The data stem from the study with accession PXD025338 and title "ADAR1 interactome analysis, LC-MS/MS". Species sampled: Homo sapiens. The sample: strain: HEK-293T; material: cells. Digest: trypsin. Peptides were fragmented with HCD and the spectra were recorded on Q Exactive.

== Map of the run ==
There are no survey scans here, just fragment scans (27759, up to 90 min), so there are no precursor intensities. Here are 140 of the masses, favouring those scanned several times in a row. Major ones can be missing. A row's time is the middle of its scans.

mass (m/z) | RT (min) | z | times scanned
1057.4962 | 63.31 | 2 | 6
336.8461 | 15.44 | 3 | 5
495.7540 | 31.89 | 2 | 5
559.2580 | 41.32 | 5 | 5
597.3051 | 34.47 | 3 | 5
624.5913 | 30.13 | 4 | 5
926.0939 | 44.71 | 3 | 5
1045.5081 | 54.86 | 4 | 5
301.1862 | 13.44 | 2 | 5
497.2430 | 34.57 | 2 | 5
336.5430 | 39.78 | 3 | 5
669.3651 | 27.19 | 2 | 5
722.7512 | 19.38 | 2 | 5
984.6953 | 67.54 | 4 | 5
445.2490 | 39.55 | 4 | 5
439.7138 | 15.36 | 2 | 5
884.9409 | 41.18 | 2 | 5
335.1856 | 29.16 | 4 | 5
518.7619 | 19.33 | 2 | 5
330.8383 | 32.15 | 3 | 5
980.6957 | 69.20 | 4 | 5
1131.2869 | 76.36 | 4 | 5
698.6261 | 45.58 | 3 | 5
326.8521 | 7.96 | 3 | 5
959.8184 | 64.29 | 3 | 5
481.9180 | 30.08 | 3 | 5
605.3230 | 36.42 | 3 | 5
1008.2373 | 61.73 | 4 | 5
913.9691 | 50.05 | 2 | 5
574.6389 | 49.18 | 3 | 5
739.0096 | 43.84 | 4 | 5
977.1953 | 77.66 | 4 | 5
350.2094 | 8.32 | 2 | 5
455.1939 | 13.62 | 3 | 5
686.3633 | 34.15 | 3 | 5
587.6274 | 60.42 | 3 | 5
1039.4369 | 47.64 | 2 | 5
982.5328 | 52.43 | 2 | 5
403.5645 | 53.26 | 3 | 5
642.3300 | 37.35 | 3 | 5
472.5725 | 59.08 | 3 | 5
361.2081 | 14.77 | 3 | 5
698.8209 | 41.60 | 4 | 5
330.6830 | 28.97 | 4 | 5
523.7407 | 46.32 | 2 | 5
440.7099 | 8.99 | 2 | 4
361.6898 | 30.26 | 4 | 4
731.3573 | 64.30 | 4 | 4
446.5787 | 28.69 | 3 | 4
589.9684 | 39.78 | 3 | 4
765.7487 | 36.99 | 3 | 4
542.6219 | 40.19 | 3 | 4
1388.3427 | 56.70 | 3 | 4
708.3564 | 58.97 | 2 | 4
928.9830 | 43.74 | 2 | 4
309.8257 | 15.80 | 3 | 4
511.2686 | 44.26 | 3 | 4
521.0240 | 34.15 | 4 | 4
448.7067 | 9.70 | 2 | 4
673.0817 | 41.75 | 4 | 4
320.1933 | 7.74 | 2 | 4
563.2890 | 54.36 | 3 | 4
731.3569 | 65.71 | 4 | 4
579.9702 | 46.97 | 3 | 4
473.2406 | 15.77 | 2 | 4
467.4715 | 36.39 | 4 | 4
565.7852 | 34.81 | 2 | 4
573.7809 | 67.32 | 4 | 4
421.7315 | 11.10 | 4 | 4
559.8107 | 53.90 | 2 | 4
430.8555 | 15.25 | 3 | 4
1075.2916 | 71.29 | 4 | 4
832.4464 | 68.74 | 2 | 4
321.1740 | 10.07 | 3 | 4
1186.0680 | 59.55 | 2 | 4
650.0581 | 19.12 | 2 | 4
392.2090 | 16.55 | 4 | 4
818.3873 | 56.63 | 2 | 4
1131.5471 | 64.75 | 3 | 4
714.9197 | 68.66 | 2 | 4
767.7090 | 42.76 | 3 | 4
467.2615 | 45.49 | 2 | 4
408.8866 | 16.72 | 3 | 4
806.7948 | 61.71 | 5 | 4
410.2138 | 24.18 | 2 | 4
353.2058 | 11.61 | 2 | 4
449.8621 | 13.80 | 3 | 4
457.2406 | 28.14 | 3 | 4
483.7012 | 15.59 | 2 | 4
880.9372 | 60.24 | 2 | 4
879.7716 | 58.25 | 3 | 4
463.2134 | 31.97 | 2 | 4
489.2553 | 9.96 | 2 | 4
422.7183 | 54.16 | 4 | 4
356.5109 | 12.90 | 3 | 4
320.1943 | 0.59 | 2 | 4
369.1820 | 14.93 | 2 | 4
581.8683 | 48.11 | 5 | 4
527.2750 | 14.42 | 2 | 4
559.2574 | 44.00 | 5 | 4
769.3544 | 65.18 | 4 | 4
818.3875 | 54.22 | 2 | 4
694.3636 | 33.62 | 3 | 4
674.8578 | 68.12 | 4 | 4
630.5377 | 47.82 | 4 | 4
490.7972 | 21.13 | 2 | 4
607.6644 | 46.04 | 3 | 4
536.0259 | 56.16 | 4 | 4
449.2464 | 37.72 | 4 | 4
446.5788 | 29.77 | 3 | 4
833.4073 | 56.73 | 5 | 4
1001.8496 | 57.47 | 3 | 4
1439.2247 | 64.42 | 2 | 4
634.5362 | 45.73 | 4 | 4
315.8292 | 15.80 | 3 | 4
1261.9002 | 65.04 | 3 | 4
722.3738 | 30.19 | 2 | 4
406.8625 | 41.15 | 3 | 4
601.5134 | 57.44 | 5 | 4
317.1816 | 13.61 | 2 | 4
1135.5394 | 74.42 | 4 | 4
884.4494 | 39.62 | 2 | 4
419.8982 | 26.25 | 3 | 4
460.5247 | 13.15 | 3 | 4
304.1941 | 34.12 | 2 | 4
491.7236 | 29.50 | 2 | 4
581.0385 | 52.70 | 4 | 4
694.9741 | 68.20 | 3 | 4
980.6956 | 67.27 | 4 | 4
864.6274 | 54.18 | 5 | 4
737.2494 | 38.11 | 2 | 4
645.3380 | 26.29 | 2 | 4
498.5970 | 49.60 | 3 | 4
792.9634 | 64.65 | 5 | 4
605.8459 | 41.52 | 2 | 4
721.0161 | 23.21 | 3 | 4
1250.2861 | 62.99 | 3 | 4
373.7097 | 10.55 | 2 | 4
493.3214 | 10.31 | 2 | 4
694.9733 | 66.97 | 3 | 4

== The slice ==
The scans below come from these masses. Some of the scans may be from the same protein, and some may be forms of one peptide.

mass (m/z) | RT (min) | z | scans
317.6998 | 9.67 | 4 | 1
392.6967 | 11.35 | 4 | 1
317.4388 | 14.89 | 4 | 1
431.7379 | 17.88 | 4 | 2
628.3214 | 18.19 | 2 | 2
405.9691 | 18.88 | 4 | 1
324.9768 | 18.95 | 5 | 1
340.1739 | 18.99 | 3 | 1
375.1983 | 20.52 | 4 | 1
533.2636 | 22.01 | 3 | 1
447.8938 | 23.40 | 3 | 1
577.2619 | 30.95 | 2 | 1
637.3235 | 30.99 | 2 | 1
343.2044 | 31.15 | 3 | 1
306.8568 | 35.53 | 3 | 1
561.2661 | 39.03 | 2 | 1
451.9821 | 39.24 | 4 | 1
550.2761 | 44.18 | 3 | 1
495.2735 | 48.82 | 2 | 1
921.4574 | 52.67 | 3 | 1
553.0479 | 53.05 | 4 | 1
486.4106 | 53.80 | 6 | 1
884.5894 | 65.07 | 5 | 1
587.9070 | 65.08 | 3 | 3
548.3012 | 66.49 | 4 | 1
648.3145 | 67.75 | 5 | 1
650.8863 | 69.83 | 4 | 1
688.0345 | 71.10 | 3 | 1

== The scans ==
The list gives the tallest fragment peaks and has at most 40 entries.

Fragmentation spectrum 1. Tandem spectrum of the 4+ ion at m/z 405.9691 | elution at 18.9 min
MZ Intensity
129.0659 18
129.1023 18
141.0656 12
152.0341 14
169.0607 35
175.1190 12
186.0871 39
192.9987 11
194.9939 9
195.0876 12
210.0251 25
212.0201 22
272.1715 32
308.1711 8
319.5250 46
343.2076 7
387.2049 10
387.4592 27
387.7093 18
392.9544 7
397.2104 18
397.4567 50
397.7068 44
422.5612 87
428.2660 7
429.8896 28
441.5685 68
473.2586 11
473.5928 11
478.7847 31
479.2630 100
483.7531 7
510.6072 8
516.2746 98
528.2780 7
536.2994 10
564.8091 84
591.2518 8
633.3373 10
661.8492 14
Leading candidate: GQLGHGDTKRVEAPR [99%]
Protein: Protein RCC2 (RCC2, Q9P258)
Matched peaks:
m/z 479.2630: y13^3
m/z 422.5612: y11^3
m/z 564.8091: y10^2
m/z 441.5685: y12^3
m/z 319.5250: y8^3
m/z 186.0871: b2
m/z 169.0607: b2-NH3
m/z 272.1715: y2
m/z 478.7847: y8^2
m/z 397.2104: int VEAP
m/z 661.8492: y12^2
m/z 195.0876: int GH
m/z 175.1190: y1
m/z 536.2994: y9^2
m/z 633.3373: y11^2
m/z 308.1711: int LGH
m/z 428.2660: y7^2
m/z 343.2076: y3

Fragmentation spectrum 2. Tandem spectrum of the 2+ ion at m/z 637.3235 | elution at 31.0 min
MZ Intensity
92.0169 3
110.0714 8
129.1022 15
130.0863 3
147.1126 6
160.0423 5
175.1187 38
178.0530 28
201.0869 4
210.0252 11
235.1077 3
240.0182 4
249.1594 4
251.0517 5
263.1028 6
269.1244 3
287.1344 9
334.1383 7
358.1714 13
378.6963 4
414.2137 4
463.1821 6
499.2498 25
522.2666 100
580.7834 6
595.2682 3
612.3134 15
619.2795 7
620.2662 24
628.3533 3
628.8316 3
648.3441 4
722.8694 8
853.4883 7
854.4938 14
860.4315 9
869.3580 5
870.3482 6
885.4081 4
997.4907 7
Leading candidate: LYHNEVEIEK [99%]
Protein: Structural maintenance of chromosomes protein 1A (SMC1A, Q14683)
Matched peaks:
m/z 499.2498: y8^2
m/z 129.1022: y1-H2O
m/z 860.4315: y7
m/z 110.0714: H immonium
m/z 997.4907: y8
m/z 580.7834: y9^2
m/z 147.1126: y1
m/z 414.2137: b3
m/z 885.4081: b7
m/z 249.1594: a2
m/z 130.0863: y1-NH3

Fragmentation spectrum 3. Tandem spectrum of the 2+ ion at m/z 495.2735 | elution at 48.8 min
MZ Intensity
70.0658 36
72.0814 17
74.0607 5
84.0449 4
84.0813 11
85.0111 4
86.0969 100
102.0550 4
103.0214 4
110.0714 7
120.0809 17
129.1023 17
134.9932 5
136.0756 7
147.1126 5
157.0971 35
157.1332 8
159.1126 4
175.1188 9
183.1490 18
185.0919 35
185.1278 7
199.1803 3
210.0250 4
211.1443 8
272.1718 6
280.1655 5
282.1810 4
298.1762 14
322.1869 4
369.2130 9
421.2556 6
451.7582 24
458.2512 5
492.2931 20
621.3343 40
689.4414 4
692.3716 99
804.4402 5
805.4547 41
Leading candidate: SPIAEAVFR [99%]
Protein: Low molecular weight phosphotyrosine protein phosphatase (ACP1, P24666)
Matched peaks:
m/z 86.0969: L/I immonium
m/z 692.3716: y6
m/z 805.4547: y7
m/z 621.3343: y5
m/z 70.0658: P immonium
m/z 185.0919: b2
m/z 157.0971: a2
m/z 451.7582: y8^2
m/z 492.2931: y4
m/z 183.1490: int PI-CO
m/z 120.0809: F immonium
m/z 72.0814: V immonium
m/z 298.1762: b3
m/z 175.1188: y1
m/z 369.2130: b4
m/z 211.1443: int PI
m/z 157.1332: int IA-CO
m/z 185.1278: int IA
m/z 421.2556: y3
m/z 280.1655: b3-H2O
m/z 84.0449: E-H2O immonium
m/z 322.1869: y2
m/z 102.0550: E immonium
m/z 282.1810: int PIA

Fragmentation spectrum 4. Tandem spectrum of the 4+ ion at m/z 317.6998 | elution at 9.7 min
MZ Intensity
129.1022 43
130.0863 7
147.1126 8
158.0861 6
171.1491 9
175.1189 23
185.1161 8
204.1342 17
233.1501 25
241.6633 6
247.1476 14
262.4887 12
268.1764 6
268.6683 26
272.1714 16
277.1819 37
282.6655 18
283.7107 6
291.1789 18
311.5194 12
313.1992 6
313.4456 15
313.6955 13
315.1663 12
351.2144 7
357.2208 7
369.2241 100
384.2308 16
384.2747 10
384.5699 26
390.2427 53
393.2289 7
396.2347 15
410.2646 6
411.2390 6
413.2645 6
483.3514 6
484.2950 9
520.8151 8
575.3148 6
Leading candidate: none found

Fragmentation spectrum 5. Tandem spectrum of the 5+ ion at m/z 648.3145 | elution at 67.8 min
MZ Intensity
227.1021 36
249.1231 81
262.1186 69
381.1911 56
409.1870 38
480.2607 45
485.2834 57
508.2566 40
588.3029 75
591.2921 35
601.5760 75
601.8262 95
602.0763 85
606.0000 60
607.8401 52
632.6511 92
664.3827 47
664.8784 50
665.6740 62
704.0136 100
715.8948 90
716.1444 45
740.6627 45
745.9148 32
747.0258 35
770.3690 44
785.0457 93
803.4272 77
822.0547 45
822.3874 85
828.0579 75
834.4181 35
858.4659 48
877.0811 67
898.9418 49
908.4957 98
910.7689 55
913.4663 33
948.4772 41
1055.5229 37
Leading candidate: GFGFVTFENEDVVEKVC[Carbamidomethyl]EIHFHEINNK [99%]
Protein: Isoform 2 of RNA-binding protein Musashi homolog 2 (MSI2, Q96DH6-2) (or a close relative)
Matched peaks:
m/z 704.0136: y17^3
m/z 785.0457: y19^3
m/z 632.6511: y15^3
m/z 249.1231: int TF
m/z 828.0579: y20^3
m/z 262.1186: b3
m/z 877.0811: y21^3
m/z 665.6740: y16^3
m/z 381.1911: a4
m/z 910.7689: y22^3
m/z 898.9418: y14^2
m/z 480.2607: a5
m/z 770.3690: y12^2
m/z 948.4772: y15^2
m/z 508.2566: b5
m/z 409.1870: b4
m/z 1055.5229: y17^2
m/z 747.0258: y18^3
m/z 591.2921: b6-H2O
m/z 834.4181: y13^2

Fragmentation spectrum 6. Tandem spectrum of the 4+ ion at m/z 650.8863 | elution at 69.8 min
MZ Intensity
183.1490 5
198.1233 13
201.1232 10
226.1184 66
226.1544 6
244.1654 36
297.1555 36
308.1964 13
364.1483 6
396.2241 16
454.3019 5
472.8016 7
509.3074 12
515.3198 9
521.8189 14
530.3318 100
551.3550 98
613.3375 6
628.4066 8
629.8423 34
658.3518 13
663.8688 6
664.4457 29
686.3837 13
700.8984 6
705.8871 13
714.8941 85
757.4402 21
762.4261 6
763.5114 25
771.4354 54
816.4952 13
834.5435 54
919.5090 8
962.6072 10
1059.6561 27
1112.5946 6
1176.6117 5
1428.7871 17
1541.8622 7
Leading candidate: SLKRPLEATFDLGIPQAVLPPLPK [99%]
Protein: Muscleblind-like protein 1 (MBNL1, Q9NR56)
Matched peaks:
m/z 530.3318: y10^2
m/z 551.3550: y5
m/z 714.8941: b13^2
m/z 226.1184: int PQ
m/z 771.4354: b14^2
m/z 834.5435: y8
m/z 244.1654: y2
m/z 297.1555: int PQA
m/z 629.8423: b11^2
m/z 1059.6561: y10
m/z 763.5114: y7
m/z 1428.7871: b13
m/z 396.2241: int GIPQ
m/z 521.8189: y10-NH3^2
m/z 705.8871: b13-H2O^2
m/z 198.1233: int PQ-CO
m/z 308.1964: int LPP
m/z 686.3837: b12^2
m/z 509.3074: int PQAVL
m/z 201.1232: b2
m/z 962.6072: y9
m/z 919.5090: b17^2
m/z 1541.8622: b14
m/z 613.3375: b17^3
m/z 364.1483: int TFD
m/z 226.1544: y2-H2O
m/z 762.4261: b14-H2O^2
m/z 454.3019: y4

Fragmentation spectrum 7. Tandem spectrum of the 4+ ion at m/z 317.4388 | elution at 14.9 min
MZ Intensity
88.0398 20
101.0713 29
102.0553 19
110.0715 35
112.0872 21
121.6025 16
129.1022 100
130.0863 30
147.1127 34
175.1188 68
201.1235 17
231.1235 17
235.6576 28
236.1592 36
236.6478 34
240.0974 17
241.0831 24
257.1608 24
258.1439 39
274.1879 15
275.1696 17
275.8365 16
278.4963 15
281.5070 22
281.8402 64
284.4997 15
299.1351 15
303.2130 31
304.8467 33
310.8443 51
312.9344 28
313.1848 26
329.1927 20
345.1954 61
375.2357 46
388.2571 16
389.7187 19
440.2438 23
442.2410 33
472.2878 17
Leading candidate: RLGDKHATLQK [99%]
Protein: Transcription intermediary factor 1-beta (TRIM28, Q13263)
Matched peaks:
m/z 129.1022: y1-H2O
m/z 345.1954: b6-H2O^2
m/z 258.1439: y2-NH3
m/z 110.0715: H immonium
m/z 147.1127: y1
m/z 442.2410: b4
m/z 130.0863: y1-NH3
m/z 101.0713: Q immonium
m/z 312.9344: p-H2O^4
m/z 313.1848: p-NH3^4
m/z 257.1608: y2-H2O
m/z 440.2438: b8^2
m/z 112.0872: R-NH3 immonium
m/z 88.0398: D immonium
m/z 389.7187: b7^2
m/z 275.1696: y2
m/z 388.2571: y3
m/z 275.8365: y7^3

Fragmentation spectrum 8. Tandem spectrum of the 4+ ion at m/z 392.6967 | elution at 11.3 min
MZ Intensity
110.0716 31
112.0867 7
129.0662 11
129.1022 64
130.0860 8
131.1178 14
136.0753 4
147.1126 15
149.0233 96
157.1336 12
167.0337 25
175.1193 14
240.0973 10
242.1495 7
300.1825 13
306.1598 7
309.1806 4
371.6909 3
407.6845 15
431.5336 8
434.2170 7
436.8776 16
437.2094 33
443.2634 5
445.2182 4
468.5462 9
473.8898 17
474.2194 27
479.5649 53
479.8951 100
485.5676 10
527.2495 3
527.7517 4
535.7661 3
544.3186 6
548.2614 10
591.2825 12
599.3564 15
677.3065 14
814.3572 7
Leading candidate: LQQQQKHENQMR [90%]
Protein: Serine/threonine-protein kinase 10 (STK10, O94804)
Matched peaks:
m/z 110.0716: H immonium
m/z 407.6845: y6^2
m/z 175.1193: y1
m/z 677.3065: y5
m/z 591.2825: y9-NH3^2
m/z 485.5676: y11^3
m/z 548.2614: y4
m/z 242.1495: b2
m/z 306.1598: y2
m/z 112.0867: R-NH3 immonium
m/z 434.2170: y3
m/z 814.3572: y6
m/z 527.7517: y8-NH3^2 isotope
m/z 527.2495: y8-NH3^2
m/z 535.7661: y8^2

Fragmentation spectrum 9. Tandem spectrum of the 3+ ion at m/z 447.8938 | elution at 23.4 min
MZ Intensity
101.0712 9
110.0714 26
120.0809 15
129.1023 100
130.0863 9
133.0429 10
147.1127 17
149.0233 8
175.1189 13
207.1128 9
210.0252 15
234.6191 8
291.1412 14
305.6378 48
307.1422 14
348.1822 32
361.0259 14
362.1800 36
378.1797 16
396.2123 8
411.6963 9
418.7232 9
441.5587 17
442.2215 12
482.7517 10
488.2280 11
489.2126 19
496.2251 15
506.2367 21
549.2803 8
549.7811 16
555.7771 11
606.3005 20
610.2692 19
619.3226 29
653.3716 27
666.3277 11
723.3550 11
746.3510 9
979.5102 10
Leading candidate: SDRHNLLQAC[Carbamidomethyl]K [99%]
Protein: Structural maintenance of chromosomes protein 1A (SMC1A, Q14683)
Matched peaks:
m/z 129.1023: y1-H2O
m/z 305.6378: b5^2
m/z 362.1800: b6^2
m/z 619.3226: y5
m/z 110.0714: H immonium
m/z 506.2367: y4
m/z 610.2692: b5
m/z 489.2126: y4-NH3
m/z 147.1127: y1
m/z 378.1797: y3
m/z 496.2251: b4
m/z 307.1422: y2
m/z 442.2215: p-NH3^3
m/z 723.3550: b6
m/z 488.2280: y4-H2O
m/z 482.7517: b8^2
m/z 133.0429: C(cam) immonium
m/z 101.0712: Q immonium
m/z 130.0863: y1-NH3
m/z 418.7232: b7^2

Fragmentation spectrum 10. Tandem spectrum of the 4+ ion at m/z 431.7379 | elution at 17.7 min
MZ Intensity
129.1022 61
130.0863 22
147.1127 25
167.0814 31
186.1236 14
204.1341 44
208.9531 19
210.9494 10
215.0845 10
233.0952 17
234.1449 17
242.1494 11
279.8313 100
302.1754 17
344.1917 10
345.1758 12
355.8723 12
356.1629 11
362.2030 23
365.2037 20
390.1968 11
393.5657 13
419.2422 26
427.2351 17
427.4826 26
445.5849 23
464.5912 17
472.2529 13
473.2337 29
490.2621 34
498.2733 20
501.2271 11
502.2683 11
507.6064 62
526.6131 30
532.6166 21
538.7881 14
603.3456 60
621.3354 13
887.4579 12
Leading candidate: RVGRRPDQQLQGEGK [99%]
Protein: SERPINE1 mRNA-binding protein 1 (SERBP1, Q8NC51)
Matched peaks:
m/z 279.8313: b7^3
m/z 507.6064: b13^3
m/z 129.1022: y1-H2O
m/z 204.1341: y2
m/z 490.2621: y13^3
m/z 526.6131: b14^3
m/z 419.2422: b7^2
m/z 427.4826: p-NH3^4
m/z 147.1127: y1
m/z 445.5849: b11^3
m/z 130.0863: y1-NH3
m/z 365.2037: b9^3
m/z 464.5912: b12^3
m/z 427.2351: p-H2O^4
m/z 538.7881: b9-NH3^2
m/z 186.1236: y2-H2O
m/z 887.4579: y8
m/z 501.2271: y5-NH3
m/z 390.1968: y4
m/z 242.1494: int QL

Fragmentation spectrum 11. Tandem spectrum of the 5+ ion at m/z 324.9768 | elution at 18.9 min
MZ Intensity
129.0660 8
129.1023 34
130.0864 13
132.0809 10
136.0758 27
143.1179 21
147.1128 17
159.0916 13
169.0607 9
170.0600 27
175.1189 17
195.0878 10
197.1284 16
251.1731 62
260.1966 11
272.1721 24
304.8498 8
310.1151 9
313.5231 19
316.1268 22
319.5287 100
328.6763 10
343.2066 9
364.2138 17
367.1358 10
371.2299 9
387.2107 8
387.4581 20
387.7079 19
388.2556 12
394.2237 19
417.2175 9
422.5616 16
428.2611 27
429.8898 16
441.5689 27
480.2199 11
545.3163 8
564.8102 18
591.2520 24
The same neutral mass as scan 1, in a different charge state and at about the same time. Shared peaks include that scan's y1, y2, y3, y7^2, y8^3, y10^2, y11^3 and y12^3.
Leading candidate: GQLGHGDTKRVEAPR [99%]
Protein: Protein RCC2 (RCC2, Q9P258)
Matched peaks:
m/z 319.5287: y8^3
m/z 428.2611: y7^2
m/z 441.5689: y12^3
m/z 272.1721: y2
m/z 564.8102: y10^2
m/z 364.2138: y6^2
m/z 175.1189: y1
m/z 422.5616: y11^3
m/z 367.1358: int GHGD
m/z 343.2066: y3
m/z 169.0607: b2-NH3
m/z 310.1151: int HGD

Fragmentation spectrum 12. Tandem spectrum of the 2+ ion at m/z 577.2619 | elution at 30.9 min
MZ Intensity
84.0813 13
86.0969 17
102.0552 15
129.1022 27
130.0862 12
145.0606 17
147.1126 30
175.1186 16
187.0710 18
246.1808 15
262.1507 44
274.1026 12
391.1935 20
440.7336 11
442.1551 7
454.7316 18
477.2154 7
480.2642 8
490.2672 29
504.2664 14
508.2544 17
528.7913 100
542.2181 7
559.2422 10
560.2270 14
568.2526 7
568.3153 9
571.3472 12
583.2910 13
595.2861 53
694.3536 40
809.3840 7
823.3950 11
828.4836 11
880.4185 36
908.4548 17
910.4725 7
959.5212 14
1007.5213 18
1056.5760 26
Leading candidate: SGEGEVSGLM[Dioxidation]R [85%]; or anything else [15%]
Protein: Transcription intermediary factor 1-beta (TRIM28, Q13263)
Matched peaks:
m/z 595.2861: y5
m/z 694.3536: y6
m/z 880.4185: y8
m/z 86.0969: L/I immonium
m/z 508.2544: y4
m/z 145.0606: b2
m/z 175.1186: y1
m/z 102.0552: E immonium
m/z 274.1026: b3
m/z 823.3950: y7
m/z 442.1551: b5-H2O
m/z 568.2526: p-H2O^2

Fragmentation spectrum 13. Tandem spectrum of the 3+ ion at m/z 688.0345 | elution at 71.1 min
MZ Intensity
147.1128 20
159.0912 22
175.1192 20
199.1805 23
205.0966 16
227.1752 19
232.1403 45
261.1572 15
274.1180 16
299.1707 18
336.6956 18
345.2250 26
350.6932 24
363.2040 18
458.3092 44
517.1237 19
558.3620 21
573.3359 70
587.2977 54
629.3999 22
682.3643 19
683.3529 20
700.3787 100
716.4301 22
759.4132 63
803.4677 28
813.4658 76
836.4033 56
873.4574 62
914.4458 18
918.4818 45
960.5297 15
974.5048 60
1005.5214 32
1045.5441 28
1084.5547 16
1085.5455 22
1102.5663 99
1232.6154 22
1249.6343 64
Leading candidate: C[Carbamidomethyl]KGQLLIFGATNWDLIGR [99%]
Protein: Protein RCC2 (RCC2, Q9P258)
Matched peaks:
m/z 700.3787: b6
m/z 1102.5663: y10
m/z 813.4658: b7
m/z 573.3359: y5
m/z 1249.6343: y11
m/z 759.4132: y6
m/z 873.4574: y7
m/z 974.5048: y8
m/z 587.2977: b5
m/z 232.1403: y2
m/z 458.3092: y4
m/z 1045.5441: y9
m/z 345.2250: y3
m/z 350.6932: b6^2
m/z 199.1805: int LL-CO
m/z 1085.5455: y10-NH3
m/z 1232.6154: y11-NH3
m/z 159.0912: W immonium
m/z 175.1192: y1
m/z 683.3529: b6-NH3
m/z 227.1752: int LL
m/z 682.3643: p-NH3^3
m/z 299.1707: int GQL
m/z 205.0966: int FG
m/z 1084.5547: y10-H2O
m/z 960.5297: b8

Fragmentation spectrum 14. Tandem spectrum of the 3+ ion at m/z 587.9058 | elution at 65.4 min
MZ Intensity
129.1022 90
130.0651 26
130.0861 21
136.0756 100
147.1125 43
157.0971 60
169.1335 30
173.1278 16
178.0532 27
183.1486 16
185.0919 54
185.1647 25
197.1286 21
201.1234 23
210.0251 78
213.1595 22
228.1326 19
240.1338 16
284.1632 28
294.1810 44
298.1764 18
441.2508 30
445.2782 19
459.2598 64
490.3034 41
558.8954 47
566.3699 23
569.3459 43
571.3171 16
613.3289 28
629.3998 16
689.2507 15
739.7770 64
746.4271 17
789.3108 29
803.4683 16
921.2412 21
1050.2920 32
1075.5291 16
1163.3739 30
Leading candidate: no peptide assigned

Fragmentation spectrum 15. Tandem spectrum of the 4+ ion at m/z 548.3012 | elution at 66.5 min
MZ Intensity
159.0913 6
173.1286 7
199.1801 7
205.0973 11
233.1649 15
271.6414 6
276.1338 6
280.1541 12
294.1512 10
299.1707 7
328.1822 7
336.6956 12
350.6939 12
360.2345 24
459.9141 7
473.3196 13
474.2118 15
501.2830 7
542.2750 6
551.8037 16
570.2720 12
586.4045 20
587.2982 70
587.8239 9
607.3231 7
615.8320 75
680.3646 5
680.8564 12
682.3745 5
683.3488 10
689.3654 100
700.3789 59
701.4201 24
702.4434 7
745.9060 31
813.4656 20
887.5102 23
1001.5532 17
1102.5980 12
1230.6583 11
Relative to scan 13, this peptide measures about 128.09 Da heavier. The peaks in common include scan 13's b5, b6, b6^2 and b7. Shifted by that mass: that scan's y2 to 360.2345 (y3 here), y3 to 473.3196 (y4 here), y4 to 586.4045 (y5 here), y6 to 887.5102 (y7 here), y7 to 1001.5532 (y8 here).
Leading candidate: C[Carbamidomethyl]KGQLLIFGATNWDLIGRK [99%]
Protein: Protein RCC2 (RCC2, Q9P258)
Matched peaks:
m/z 689.3654: y12^2
m/z 615.8320: y11^2
m/z 587.2982: b5
m/z 700.3789: b6
m/z 745.9060: y13^2
m/z 360.2345: y3
m/z 887.5102: y7
m/z 813.4656: b7
m/z 586.4045: y5
m/z 1001.5532: y8
m/z 551.8037: y9^2
m/z 474.2118: b4
m/z 473.3196: y4
m/z 1102.5980: y9
m/z 570.2720: b5-NH3
m/z 350.6939: b6^2
m/z 680.8564: y12-NH3^2
m/z 1230.6583: y11
m/z 205.0973: int FG
m/z 683.3488: b6-NH3
m/z 294.1512: b5^2
m/z 607.3231: y11-NH3^2
m/z 501.2830: y8^2
m/z 459.9141: y12^3
m/z 299.1707: int GQL
m/z 159.0913: W immonium
m/z 276.1338: int FGA
m/z 680.3646: y12-H2O^2
m/z 682.3745: b6-H2O

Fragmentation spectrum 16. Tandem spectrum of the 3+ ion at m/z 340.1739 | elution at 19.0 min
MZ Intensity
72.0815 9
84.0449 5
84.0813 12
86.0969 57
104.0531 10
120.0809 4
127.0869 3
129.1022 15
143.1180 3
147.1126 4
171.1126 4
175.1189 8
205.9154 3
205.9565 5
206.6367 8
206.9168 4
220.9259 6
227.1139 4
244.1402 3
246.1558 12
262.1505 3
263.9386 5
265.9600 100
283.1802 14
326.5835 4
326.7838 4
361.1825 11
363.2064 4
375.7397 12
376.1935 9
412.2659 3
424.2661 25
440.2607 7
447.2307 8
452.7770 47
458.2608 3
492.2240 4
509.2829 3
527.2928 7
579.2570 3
Leading candidate: SRPVSMDAR [99%]
Protein: Serine/threonine-protein kinase 10 (STK10, O94804)
Matched peaks:
m/z 246.1558: y2
m/z 361.1825: y3
m/z 104.0531: M immonium
m/z 72.0815: V immonium
m/z 175.1189: y1
m/z 440.2607: b4
m/z 527.2928: b5
m/z 227.1139: b2-NH3
m/z 492.2240: y4
m/z 509.2829: b5-H2O
m/z 579.2570: y5
m/z 412.2659: a4
m/z 244.1402: b2

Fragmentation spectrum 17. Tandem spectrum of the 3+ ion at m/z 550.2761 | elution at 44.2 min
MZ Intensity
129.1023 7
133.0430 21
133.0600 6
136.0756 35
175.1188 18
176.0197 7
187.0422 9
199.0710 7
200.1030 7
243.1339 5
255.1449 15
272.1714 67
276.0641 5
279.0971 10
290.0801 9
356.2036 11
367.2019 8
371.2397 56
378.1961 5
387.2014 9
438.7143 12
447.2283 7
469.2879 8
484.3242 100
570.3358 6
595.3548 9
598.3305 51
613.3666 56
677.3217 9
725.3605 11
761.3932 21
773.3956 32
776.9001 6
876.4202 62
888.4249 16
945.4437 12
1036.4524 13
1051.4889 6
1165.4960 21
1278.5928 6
Leading candidate: AQRIEYDC[Carbamidomethyl]ELVPR [99%]
Protein: Protein RCC2 (RCC2, Q9P258)
Matched peaks:
m/z 484.3242: y4
m/z 272.1714: y2
m/z 876.4202: b7
m/z 371.2397: y3
m/z 613.3666: y5
m/z 598.3305: b5
m/z 136.0756: Y immonium
m/z 773.3956: y6
m/z 1165.4960: b9
m/z 761.3932: b6
m/z 133.0430: C(cam) immonium
m/z 175.1188: y1
m/z 888.4249: y7
m/z 255.1449: y2-NH3
m/z 1036.4524: b8
m/z 438.7143: b7^2
m/z 356.2036: b3
m/z 725.3605: y11^2
m/z 279.0971: int YD
m/z 290.0801: int C[Carbamidomethyl]E
m/z 387.2014: y6^2
m/z 595.3548: y5-H2O
m/z 469.2879: b4
m/z 200.1030: b2
m/z 570.3358: a5
m/z 1051.4889: y8
m/z 243.1339: int IE
m/z 378.1961: y6-H2O^2
m/z 276.0641: int DC[Carbamidomethyl]

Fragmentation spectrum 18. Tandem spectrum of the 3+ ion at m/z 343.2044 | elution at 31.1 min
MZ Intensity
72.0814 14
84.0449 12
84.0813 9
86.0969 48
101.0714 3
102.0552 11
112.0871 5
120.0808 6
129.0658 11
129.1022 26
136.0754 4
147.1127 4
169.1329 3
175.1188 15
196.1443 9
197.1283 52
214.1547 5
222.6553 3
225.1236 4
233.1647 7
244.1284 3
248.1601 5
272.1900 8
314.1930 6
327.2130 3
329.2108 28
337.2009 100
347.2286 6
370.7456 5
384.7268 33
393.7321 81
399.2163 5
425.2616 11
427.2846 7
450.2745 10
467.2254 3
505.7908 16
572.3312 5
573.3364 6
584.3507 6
Leading candidate: QIENVLRR [99%]
Protein: Eukaryotic translation initiation factor 2 subunit 2 (EIF2S2, P20042)
Matched peaks:
m/z 337.2009: p-H2O^3
m/z 393.7321: y6^2
m/z 86.0969: L/I immonium
m/z 384.7268: y6-H2O^2
m/z 329.2108: y5^2
m/z 175.1188: y1
m/z 72.0814: V immonium
m/z 84.0449: E-H2O immonium
m/z 102.0552: E immonium
m/z 450.2745: y7^2
m/z 272.1900: y4^2
m/z 314.1930: y2-NH3
m/z 112.0871: R-NH3 immonium
m/z 214.1547: a2
m/z 225.1236: b2-NH3
m/z 467.2254: b4-H2O
m/z 222.6553: y3^2
m/z 101.0714: a1

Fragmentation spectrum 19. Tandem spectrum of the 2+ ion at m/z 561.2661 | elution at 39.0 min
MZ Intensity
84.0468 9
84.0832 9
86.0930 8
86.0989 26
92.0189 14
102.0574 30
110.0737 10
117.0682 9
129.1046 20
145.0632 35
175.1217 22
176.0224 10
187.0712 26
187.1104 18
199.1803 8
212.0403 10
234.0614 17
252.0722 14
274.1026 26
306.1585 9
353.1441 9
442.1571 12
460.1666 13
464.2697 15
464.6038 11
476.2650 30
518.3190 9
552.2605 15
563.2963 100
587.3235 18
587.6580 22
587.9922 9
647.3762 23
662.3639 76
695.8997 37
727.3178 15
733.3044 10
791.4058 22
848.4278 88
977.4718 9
Relative to scan 12, this peptide measures about 31.99 Da lighter. Recurring here: that scan's b3. Moved by the same mass: scan 12's y4 to 476.2650, y5 to 563.2963, y6 to 662.3639, y7 to 791.4058, y8 to 848.4278.
Leading candidate: SGEGEVSGLMR [99%]
Protein: Transcription intermediary factor 1-beta (TRIM28, Q13263)
Matched peaks:
m/z 563.2963: y5
m/z 848.4278: y8
m/z 662.3639: y6
m/z 476.2650: y4
m/z 274.1026: b3
m/z 187.0712: int GE
m/z 791.4058: y7
m/z 552.2605: p-H2O^2
m/z 460.1666: b5
m/z 442.1571: b5-H2O
m/z 306.1585: y2
m/z 977.4718: y9

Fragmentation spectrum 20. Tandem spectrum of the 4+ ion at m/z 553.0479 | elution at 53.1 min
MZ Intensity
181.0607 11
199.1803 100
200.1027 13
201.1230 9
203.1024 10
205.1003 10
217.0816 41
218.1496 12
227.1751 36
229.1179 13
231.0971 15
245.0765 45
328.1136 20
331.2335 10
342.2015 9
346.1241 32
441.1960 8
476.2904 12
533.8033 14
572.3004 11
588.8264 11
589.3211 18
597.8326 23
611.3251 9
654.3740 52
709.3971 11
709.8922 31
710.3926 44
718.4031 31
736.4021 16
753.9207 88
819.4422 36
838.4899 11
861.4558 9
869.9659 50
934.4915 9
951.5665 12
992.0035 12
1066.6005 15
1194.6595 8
Leading candidate: IIDETMAQLQDLKNQHLAK [99%]
Protein: Structural maintenance of chromosomes protein 1A (SMC1A, Q14683)
Matched peaks:
m/z 199.1803: a2
m/z 753.9207: y13^2
m/z 654.3740: y11^2
m/z 869.9659: y15^2
m/z 245.0765: int DE
m/z 710.3926: y6
m/z 217.0816: int DE-CO
m/z 227.1751: b2
m/z 819.4422: y14^2
m/z 346.1241: int DET
m/z 709.8922: y12-NH3^2
m/z 718.4031: y12^2
m/z 597.8326: y10^2
m/z 328.1136: int DET-H2O
m/z 589.3211: y10-NH3^2
m/z 231.0971: int ET
m/z 1066.6005: y9
m/z 533.8033: y9^2
m/z 229.1179: int ID
m/z 200.1027: int AQ
m/z 476.2904: y8^2
m/z 951.5665: y8
m/z 992.0035: y17^2
m/z 218.1496: y2
m/z 588.8264: y10-H2O^2
m/z 838.4899: y7
m/z 709.3971: y12-H2O^2
m/z 331.2335: y3
m/z 203.1024: int ET-CO
m/z 934.4915: y16^2
m/z 201.1230: y2-NH3
m/z 861.4558: y15-NH3^2
m/z 342.2015: b3
m/z 1194.6595: y10

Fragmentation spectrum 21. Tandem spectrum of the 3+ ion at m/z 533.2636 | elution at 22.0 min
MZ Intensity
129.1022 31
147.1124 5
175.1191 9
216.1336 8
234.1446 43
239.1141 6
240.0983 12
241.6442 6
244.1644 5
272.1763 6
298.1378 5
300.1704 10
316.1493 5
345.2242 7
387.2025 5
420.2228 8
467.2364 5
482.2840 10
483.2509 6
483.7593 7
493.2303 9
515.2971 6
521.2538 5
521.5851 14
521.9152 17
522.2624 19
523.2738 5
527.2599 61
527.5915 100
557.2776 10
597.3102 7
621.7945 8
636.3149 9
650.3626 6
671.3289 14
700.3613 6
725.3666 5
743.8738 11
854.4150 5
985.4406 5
Leading candidate: QQVEKMEQDHAVR [99%]
Protein: Serine/threonine-protein kinase 10 (STK10, O94804)
Matched peaks:
m/z 527.5915: p-NH3^3
m/z 527.2599: p-H2O^3
m/z 671.3289: y11^2
m/z 240.0983: b2-NH3
m/z 557.2776: y9^2
m/z 482.2840: y4
m/z 493.2303: y8^2
m/z 175.1191: y1
m/z 621.7945: y10^2
m/z 345.2242: y3
m/z 597.3102: y5
m/z 241.6442: y4^2
m/z 239.1141: b2-H2O
m/z 854.4150: y7
m/z 725.3666: y6
m/z 985.4406: y8

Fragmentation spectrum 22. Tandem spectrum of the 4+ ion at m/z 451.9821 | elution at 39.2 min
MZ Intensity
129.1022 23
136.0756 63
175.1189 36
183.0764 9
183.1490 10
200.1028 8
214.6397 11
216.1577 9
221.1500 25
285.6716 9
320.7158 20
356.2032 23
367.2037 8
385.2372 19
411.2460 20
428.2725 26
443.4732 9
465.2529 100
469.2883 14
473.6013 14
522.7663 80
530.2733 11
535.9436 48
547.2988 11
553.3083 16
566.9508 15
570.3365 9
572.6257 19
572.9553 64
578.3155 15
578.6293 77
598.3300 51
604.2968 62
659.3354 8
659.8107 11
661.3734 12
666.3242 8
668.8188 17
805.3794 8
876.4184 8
Relative to scan 17, this peptide measures about 156.09 Da heavier. Shared peaks include scan 17's b2, b3, b4, b5, b7 and y1. Shifted by that mass, divided by the ion's charge: scan 17's y2 to 428.2725 (y3 here), y6^2 to 465.2529 (y7^2 here).
Leading candidate: AQRIEYDC[Carbamidomethyl]ELVPRR [99%]
Protein: Protein RCC2 (RCC2, Q9P258)
Matched peaks:
m/z 465.2529: y7^2
m/z 522.7663: y8^2
m/z 578.6293: y13^3
m/z 136.0756: Y immonium
m/z 604.2968: y9^2
m/z 598.3300: b5
m/z 535.9436: y12^3
m/z 175.1189: y1
m/z 428.2725: y3
m/z 356.2032: b3
m/z 320.7158: y5^2
m/z 411.2460: y3-NH3
m/z 385.2372: y6^2
m/z 668.8188: y10^2
m/z 469.2883: b4
m/z 214.6397: y3^2
m/z 659.8107: y10-H2O^2
m/z 570.3365: a5
m/z 183.0764: b2-NH3
m/z 876.4184: b7
m/z 200.1028: b2

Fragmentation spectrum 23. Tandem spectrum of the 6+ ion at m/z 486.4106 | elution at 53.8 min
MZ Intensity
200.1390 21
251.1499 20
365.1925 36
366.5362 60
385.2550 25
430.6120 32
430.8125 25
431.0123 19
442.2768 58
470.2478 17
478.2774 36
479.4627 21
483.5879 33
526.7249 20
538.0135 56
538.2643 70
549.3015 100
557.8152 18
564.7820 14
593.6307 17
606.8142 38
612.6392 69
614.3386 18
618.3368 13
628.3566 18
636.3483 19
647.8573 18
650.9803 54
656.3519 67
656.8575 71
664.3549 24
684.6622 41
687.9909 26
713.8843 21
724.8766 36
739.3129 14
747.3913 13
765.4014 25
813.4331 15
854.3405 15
Leading candidate: NIHLWTPTDGGSWHVDQRPFVGHTR [99%]
Protein: Glutamate-rich WD repeat-containing protein 1 (GRWD1, Q9BQ67)
Matched peaks:
m/z 549.3015: y9^2
m/z 656.8575: y11^2 isotope
m/z 612.6392: y16^3
m/z 656.3519: y11^2
m/z 366.5362: y9^3
m/z 650.9803: y17^3
m/z 684.6622: y18^3
m/z 606.8142: y10^2
m/z 365.1925: b3
m/z 724.8766: y12^2
m/z 478.2774: b4
m/z 483.5879: y12^3
m/z 765.4014: b6
m/z 664.3549: b5
m/z 200.1390: a2
m/z 251.1499: int IH
m/z 593.6307: y15^3
m/z 470.2478: y4
m/z 813.4331: y7
m/z 747.3913: b6-H2O

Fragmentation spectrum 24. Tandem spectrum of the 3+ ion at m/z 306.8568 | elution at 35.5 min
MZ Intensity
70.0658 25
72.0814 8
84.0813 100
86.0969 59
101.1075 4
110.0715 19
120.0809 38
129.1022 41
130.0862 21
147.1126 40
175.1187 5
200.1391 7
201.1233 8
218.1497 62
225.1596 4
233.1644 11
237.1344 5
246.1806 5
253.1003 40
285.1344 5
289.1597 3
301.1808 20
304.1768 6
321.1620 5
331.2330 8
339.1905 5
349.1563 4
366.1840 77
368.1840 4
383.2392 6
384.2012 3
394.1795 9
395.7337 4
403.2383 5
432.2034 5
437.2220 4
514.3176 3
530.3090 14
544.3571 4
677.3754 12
Leading candidate: KLFFHVK [99%]
Protein: Cold shock domain-containing protein E1 (CSDE1, O75534)
Matched peaks:
m/z 84.0813: K-NH3 immonium
m/z 86.0969: L/I immonium
m/z 129.1022: y1-H2O
m/z 147.1126: y1
m/z 120.0809: F immonium
m/z 130.0862: y1-NH3
m/z 301.1808: p-NH3^3
m/z 110.0715: H immonium
m/z 530.3090: y4
m/z 677.3754: y5
m/z 72.0814: V immonium
m/z 383.2392: y3
m/z 246.1806: y2
m/z 432.2034: int FFH
m/z 339.1905: y5^2
m/z 395.7337: y6^2
m/z 101.1075: a1
m/z 225.1596: b2-NH3
m/z 384.2012: int FHV

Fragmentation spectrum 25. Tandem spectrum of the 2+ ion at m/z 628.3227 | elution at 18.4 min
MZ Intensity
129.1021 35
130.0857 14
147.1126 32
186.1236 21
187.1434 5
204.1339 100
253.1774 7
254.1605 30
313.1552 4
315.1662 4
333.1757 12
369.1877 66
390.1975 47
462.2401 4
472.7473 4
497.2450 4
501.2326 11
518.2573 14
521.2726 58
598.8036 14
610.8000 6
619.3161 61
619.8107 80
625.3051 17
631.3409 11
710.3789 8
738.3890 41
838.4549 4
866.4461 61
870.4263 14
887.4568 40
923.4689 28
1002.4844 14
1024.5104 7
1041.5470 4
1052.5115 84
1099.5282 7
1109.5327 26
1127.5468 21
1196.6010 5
Compared with scan 10, this peptide measures about 468.29 Da lighter. The peaks in common include that scan's y1, y2, y4 and y8.
Leading candidate: RPDQQLQGEGK [99%]
Protein: SERPINE1 mRNA-binding protein 1 (SERBP1, Q8NC51)
Matched peaks:
m/z 204.1339: y2
m/z 1052.5115: b9
m/z 619.8107: p-NH3^2
m/z 369.1877: b3
m/z 866.4461: b7
m/z 619.3161: p-H2O^2
m/z 390.1975: y4
m/z 738.3890: b6
m/z 887.4568: y8
m/z 129.1021: y1-H2O
m/z 147.1126: y1
m/z 254.1605: b2
m/z 923.4689: b8
m/z 1109.5327: b10
m/z 186.1236: y2-H2O
m/z 625.3051: b5
m/z 870.4263: y8-NH3
m/z 1002.4844: y9
m/z 518.2573: y5
m/z 130.0857: y1-NH3
m/z 333.1757: y3
m/z 501.2326: y5-NH3
m/z 631.3409: y6
m/z 1024.5104: a9
m/z 1099.5282: y10
m/z 838.4549: a7
m/z 497.2450: b4
m/z 313.1552: b5^2
m/z 315.1662: y3-H2O
m/z 462.2401: b8^2

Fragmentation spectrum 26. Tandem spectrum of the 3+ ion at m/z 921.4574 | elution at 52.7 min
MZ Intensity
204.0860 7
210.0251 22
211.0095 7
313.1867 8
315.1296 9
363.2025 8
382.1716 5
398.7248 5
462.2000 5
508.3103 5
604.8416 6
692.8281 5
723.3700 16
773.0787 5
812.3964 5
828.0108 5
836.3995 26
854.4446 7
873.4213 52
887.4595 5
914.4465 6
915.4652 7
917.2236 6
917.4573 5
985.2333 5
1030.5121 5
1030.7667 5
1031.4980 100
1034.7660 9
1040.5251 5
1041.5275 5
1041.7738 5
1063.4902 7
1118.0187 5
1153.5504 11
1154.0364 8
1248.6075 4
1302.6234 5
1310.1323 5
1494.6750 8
Leading candidate: AAPSKAC[Carbamidomethyl]MLTTATAHDGDVNVISWSR picked at isotope +3 [30%]; or anything else [70%]
Protein: Glutamate-rich WD repeat-containing protein 1 (GRWD1, Q9BQ67), if the peptide is right
Matched peaks:
m/z 1031.4980: b10
m/z 313.1867: int PSK
m/z 914.4465: p-H2O^3
m/z 692.8281: y12^2

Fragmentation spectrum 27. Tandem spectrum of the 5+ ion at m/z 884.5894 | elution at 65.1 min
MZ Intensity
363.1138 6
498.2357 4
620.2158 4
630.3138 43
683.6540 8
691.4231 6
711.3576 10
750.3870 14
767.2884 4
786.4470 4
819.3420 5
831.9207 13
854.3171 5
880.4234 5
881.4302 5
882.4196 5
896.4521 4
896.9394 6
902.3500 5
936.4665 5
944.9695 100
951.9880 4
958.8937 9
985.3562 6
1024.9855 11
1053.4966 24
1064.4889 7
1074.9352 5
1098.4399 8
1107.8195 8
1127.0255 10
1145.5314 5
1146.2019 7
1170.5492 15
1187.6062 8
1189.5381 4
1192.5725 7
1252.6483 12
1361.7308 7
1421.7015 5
Leading candidate: MAC[Carbamidomethyl]GAEFSMIMDC[Carbamidomethyl]KGNLYSFGC[Carbamidomethyl]PEYGQLGHNSDGKFIAR [90%]
Protein: Protein RCC2 (RCC2, Q9P258)
Matched peaks:
m/z 944.9695: y17^2
m/z 630.3138: y17^3
m/z 1053.4966: y19^2
m/z 1170.5492: y21^2
m/z 750.3870: y14^2
m/z 831.9207: y15^2
m/z 1024.9855: y18^2
m/z 1127.0255: y20^2
m/z 958.8937: b17^2
m/z 683.6540: y18^3
m/z 1107.8195: y29^3
m/z 1098.4399: b10
m/z 985.3562: b9
m/z 363.1138: b3
m/z 691.4231: y6
m/z 902.3500: b16^2
m/z 936.4665: y17-NH3^2
m/z 1145.5314: y30^3
m/z 854.3171: b8
m/z 1074.9352: b19-H2O^2
m/z 620.2158: b6
m/z 896.4521: y16^2
m/z 767.2884: b7

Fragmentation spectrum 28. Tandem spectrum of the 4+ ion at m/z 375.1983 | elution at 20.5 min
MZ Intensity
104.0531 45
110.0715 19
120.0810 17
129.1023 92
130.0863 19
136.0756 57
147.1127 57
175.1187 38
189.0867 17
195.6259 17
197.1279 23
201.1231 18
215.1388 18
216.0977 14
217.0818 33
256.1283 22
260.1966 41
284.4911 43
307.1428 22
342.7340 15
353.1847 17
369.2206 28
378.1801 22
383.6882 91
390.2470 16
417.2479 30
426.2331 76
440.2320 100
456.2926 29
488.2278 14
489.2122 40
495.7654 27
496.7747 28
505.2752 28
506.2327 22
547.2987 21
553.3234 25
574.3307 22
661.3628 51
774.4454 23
Against scan 9, the neutral mass is about 156.10 Da heavier. Recurring here: scan 9's y1, y2 and y3. Moved by the same mass, divided by the ion's charge: scan 9's b5^2 to 383.6882 (b6^2 here), b6^2 to 440.2320 (b7^2 here), b7^2 to 496.7747 (b8^2 here).
Leading candidate: RSDRHNLLQAC[Carbamidomethyl]K [99%]
Protein: Structural maintenance of chromosomes protein 1A (SMC1A, Q14683)
Matched peaks:
m/z 440.2320: b7^2
m/z 129.1023: y1-H2O
m/z 383.6882: b6^2
m/z 147.1127: y1
m/z 489.2122: y4-NH3
m/z 496.7747: b8^2
m/z 378.1801: y3
m/z 256.1283: b6^3
m/z 307.1428: y2
m/z 130.0863: y1-NH3
m/z 110.0715: H immonium
m/z 488.2278: y4-H2O

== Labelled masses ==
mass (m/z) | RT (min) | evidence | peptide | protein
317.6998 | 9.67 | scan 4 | unknown | -
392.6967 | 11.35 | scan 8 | LQQQQKHENQMR | STK10
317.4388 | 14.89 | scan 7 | RLGDKHATLQK | TRIM28
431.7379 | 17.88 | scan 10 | RVGRRPDQQLQGEGK | SERBP1
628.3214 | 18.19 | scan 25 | RPDQQLQGEGK | SERBP1
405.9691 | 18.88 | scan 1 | GQLGHGDTKRVEAPR | RCC2
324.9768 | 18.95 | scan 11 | GQLGHGDTKRVEAPR | RCC2
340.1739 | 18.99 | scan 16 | SRPVSMDAR | STK10
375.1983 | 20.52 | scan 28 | RSDRHNLLQAC[Carbamidomethyl]K | SMC1A
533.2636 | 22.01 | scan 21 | QQVEKMEQDHAVR | STK10
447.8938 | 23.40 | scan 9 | SDRHNLLQAC[Carbamidomethyl]K | SMC1A
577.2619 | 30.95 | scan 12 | SGEGEVSGLM[Dioxidation]R | TRIM28
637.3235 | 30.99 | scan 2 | LYHNEVEIEK | SMC1A
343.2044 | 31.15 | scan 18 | QIENVLRR | EIF2S2
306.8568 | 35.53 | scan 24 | KLFFHVK | CSDE1
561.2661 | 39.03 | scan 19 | SGEGEVSGLMR | TRIM28
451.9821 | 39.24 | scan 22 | AQRIEYDC[Carbamidomethyl]ELVPRR | RCC2
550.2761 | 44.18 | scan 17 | AQRIEYDC[Carbamidomethyl]ELVPR | RCC2
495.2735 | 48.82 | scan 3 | SPIAEAVFR | ACP1
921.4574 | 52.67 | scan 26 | AAPSKAC[Carbamidomethyl]MLTTATAHDGDVNVISWSR picked at isotope +3 (only a guess) | GRWD1, if the peptide is right
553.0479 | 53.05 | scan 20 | IIDETMAQLQDLKNQHLAK | SMC1A
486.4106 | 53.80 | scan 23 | NIHLWTPTDGGSWHVDQRPFVGHTR | GRWD1
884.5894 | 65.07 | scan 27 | MAC[Carbamidomethyl]GAEFSMIMDC[Carbamidomethyl]KGNLYSFGC[Carbamidomethyl]PEYGQLGHNSDGKFIAR | RCC2
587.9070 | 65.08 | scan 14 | unknown | -
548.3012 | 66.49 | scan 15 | C[Carbamidomethyl]KGQLLIFGATNWDLIGRK | RCC2
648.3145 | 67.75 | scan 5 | GFGFVTFENEDVVEKVC[Carbamidomethyl]EIHFHEINNK | MSI2 (or a close relative)
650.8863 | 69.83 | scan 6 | SLKRPLEATFDLGIPQAVLPPLPK | MBNL1
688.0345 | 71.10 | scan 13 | C[Carbamidomethyl]KGQLLIFGATNWDLIGR | RCC2

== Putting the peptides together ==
- Scans 1, 11, 13, 15, 17, 22 and 27: 6 peptides of Protein RCC2 (RCC2, Q9P258). These scans cover residues 102-120, 180-194 and 259-311 of its 522 residues.
- Scans 2, 9, 20 and 28: 4 peptides of Structural maintenance of chromosomes protein 1A (SMC1A, Q14683). These scans cover residues 228-237, 862-880 and 923-934 of its 1233 residues.
- Scans 7, 12 and 19: 2 peptides of Transcription intermediary factor 1-beta (TRIM28, Q13263). These scans cover residues 262-272 and 473-483 of its 835 residues.
- Scans 8, 16 and 21: 3 peptides of Serine/threonine-protein kinase 10 (STK10, O94804). These scans cover residues 413-421, 622-634 and 856-867 of its 968 residues.
- Scans 10 and 25: 2 peptides of SERPINE1 mRNA-binding protein 1 (SERBP1, Q8NC51). These scans cover residues 108-122 of its 408 residues.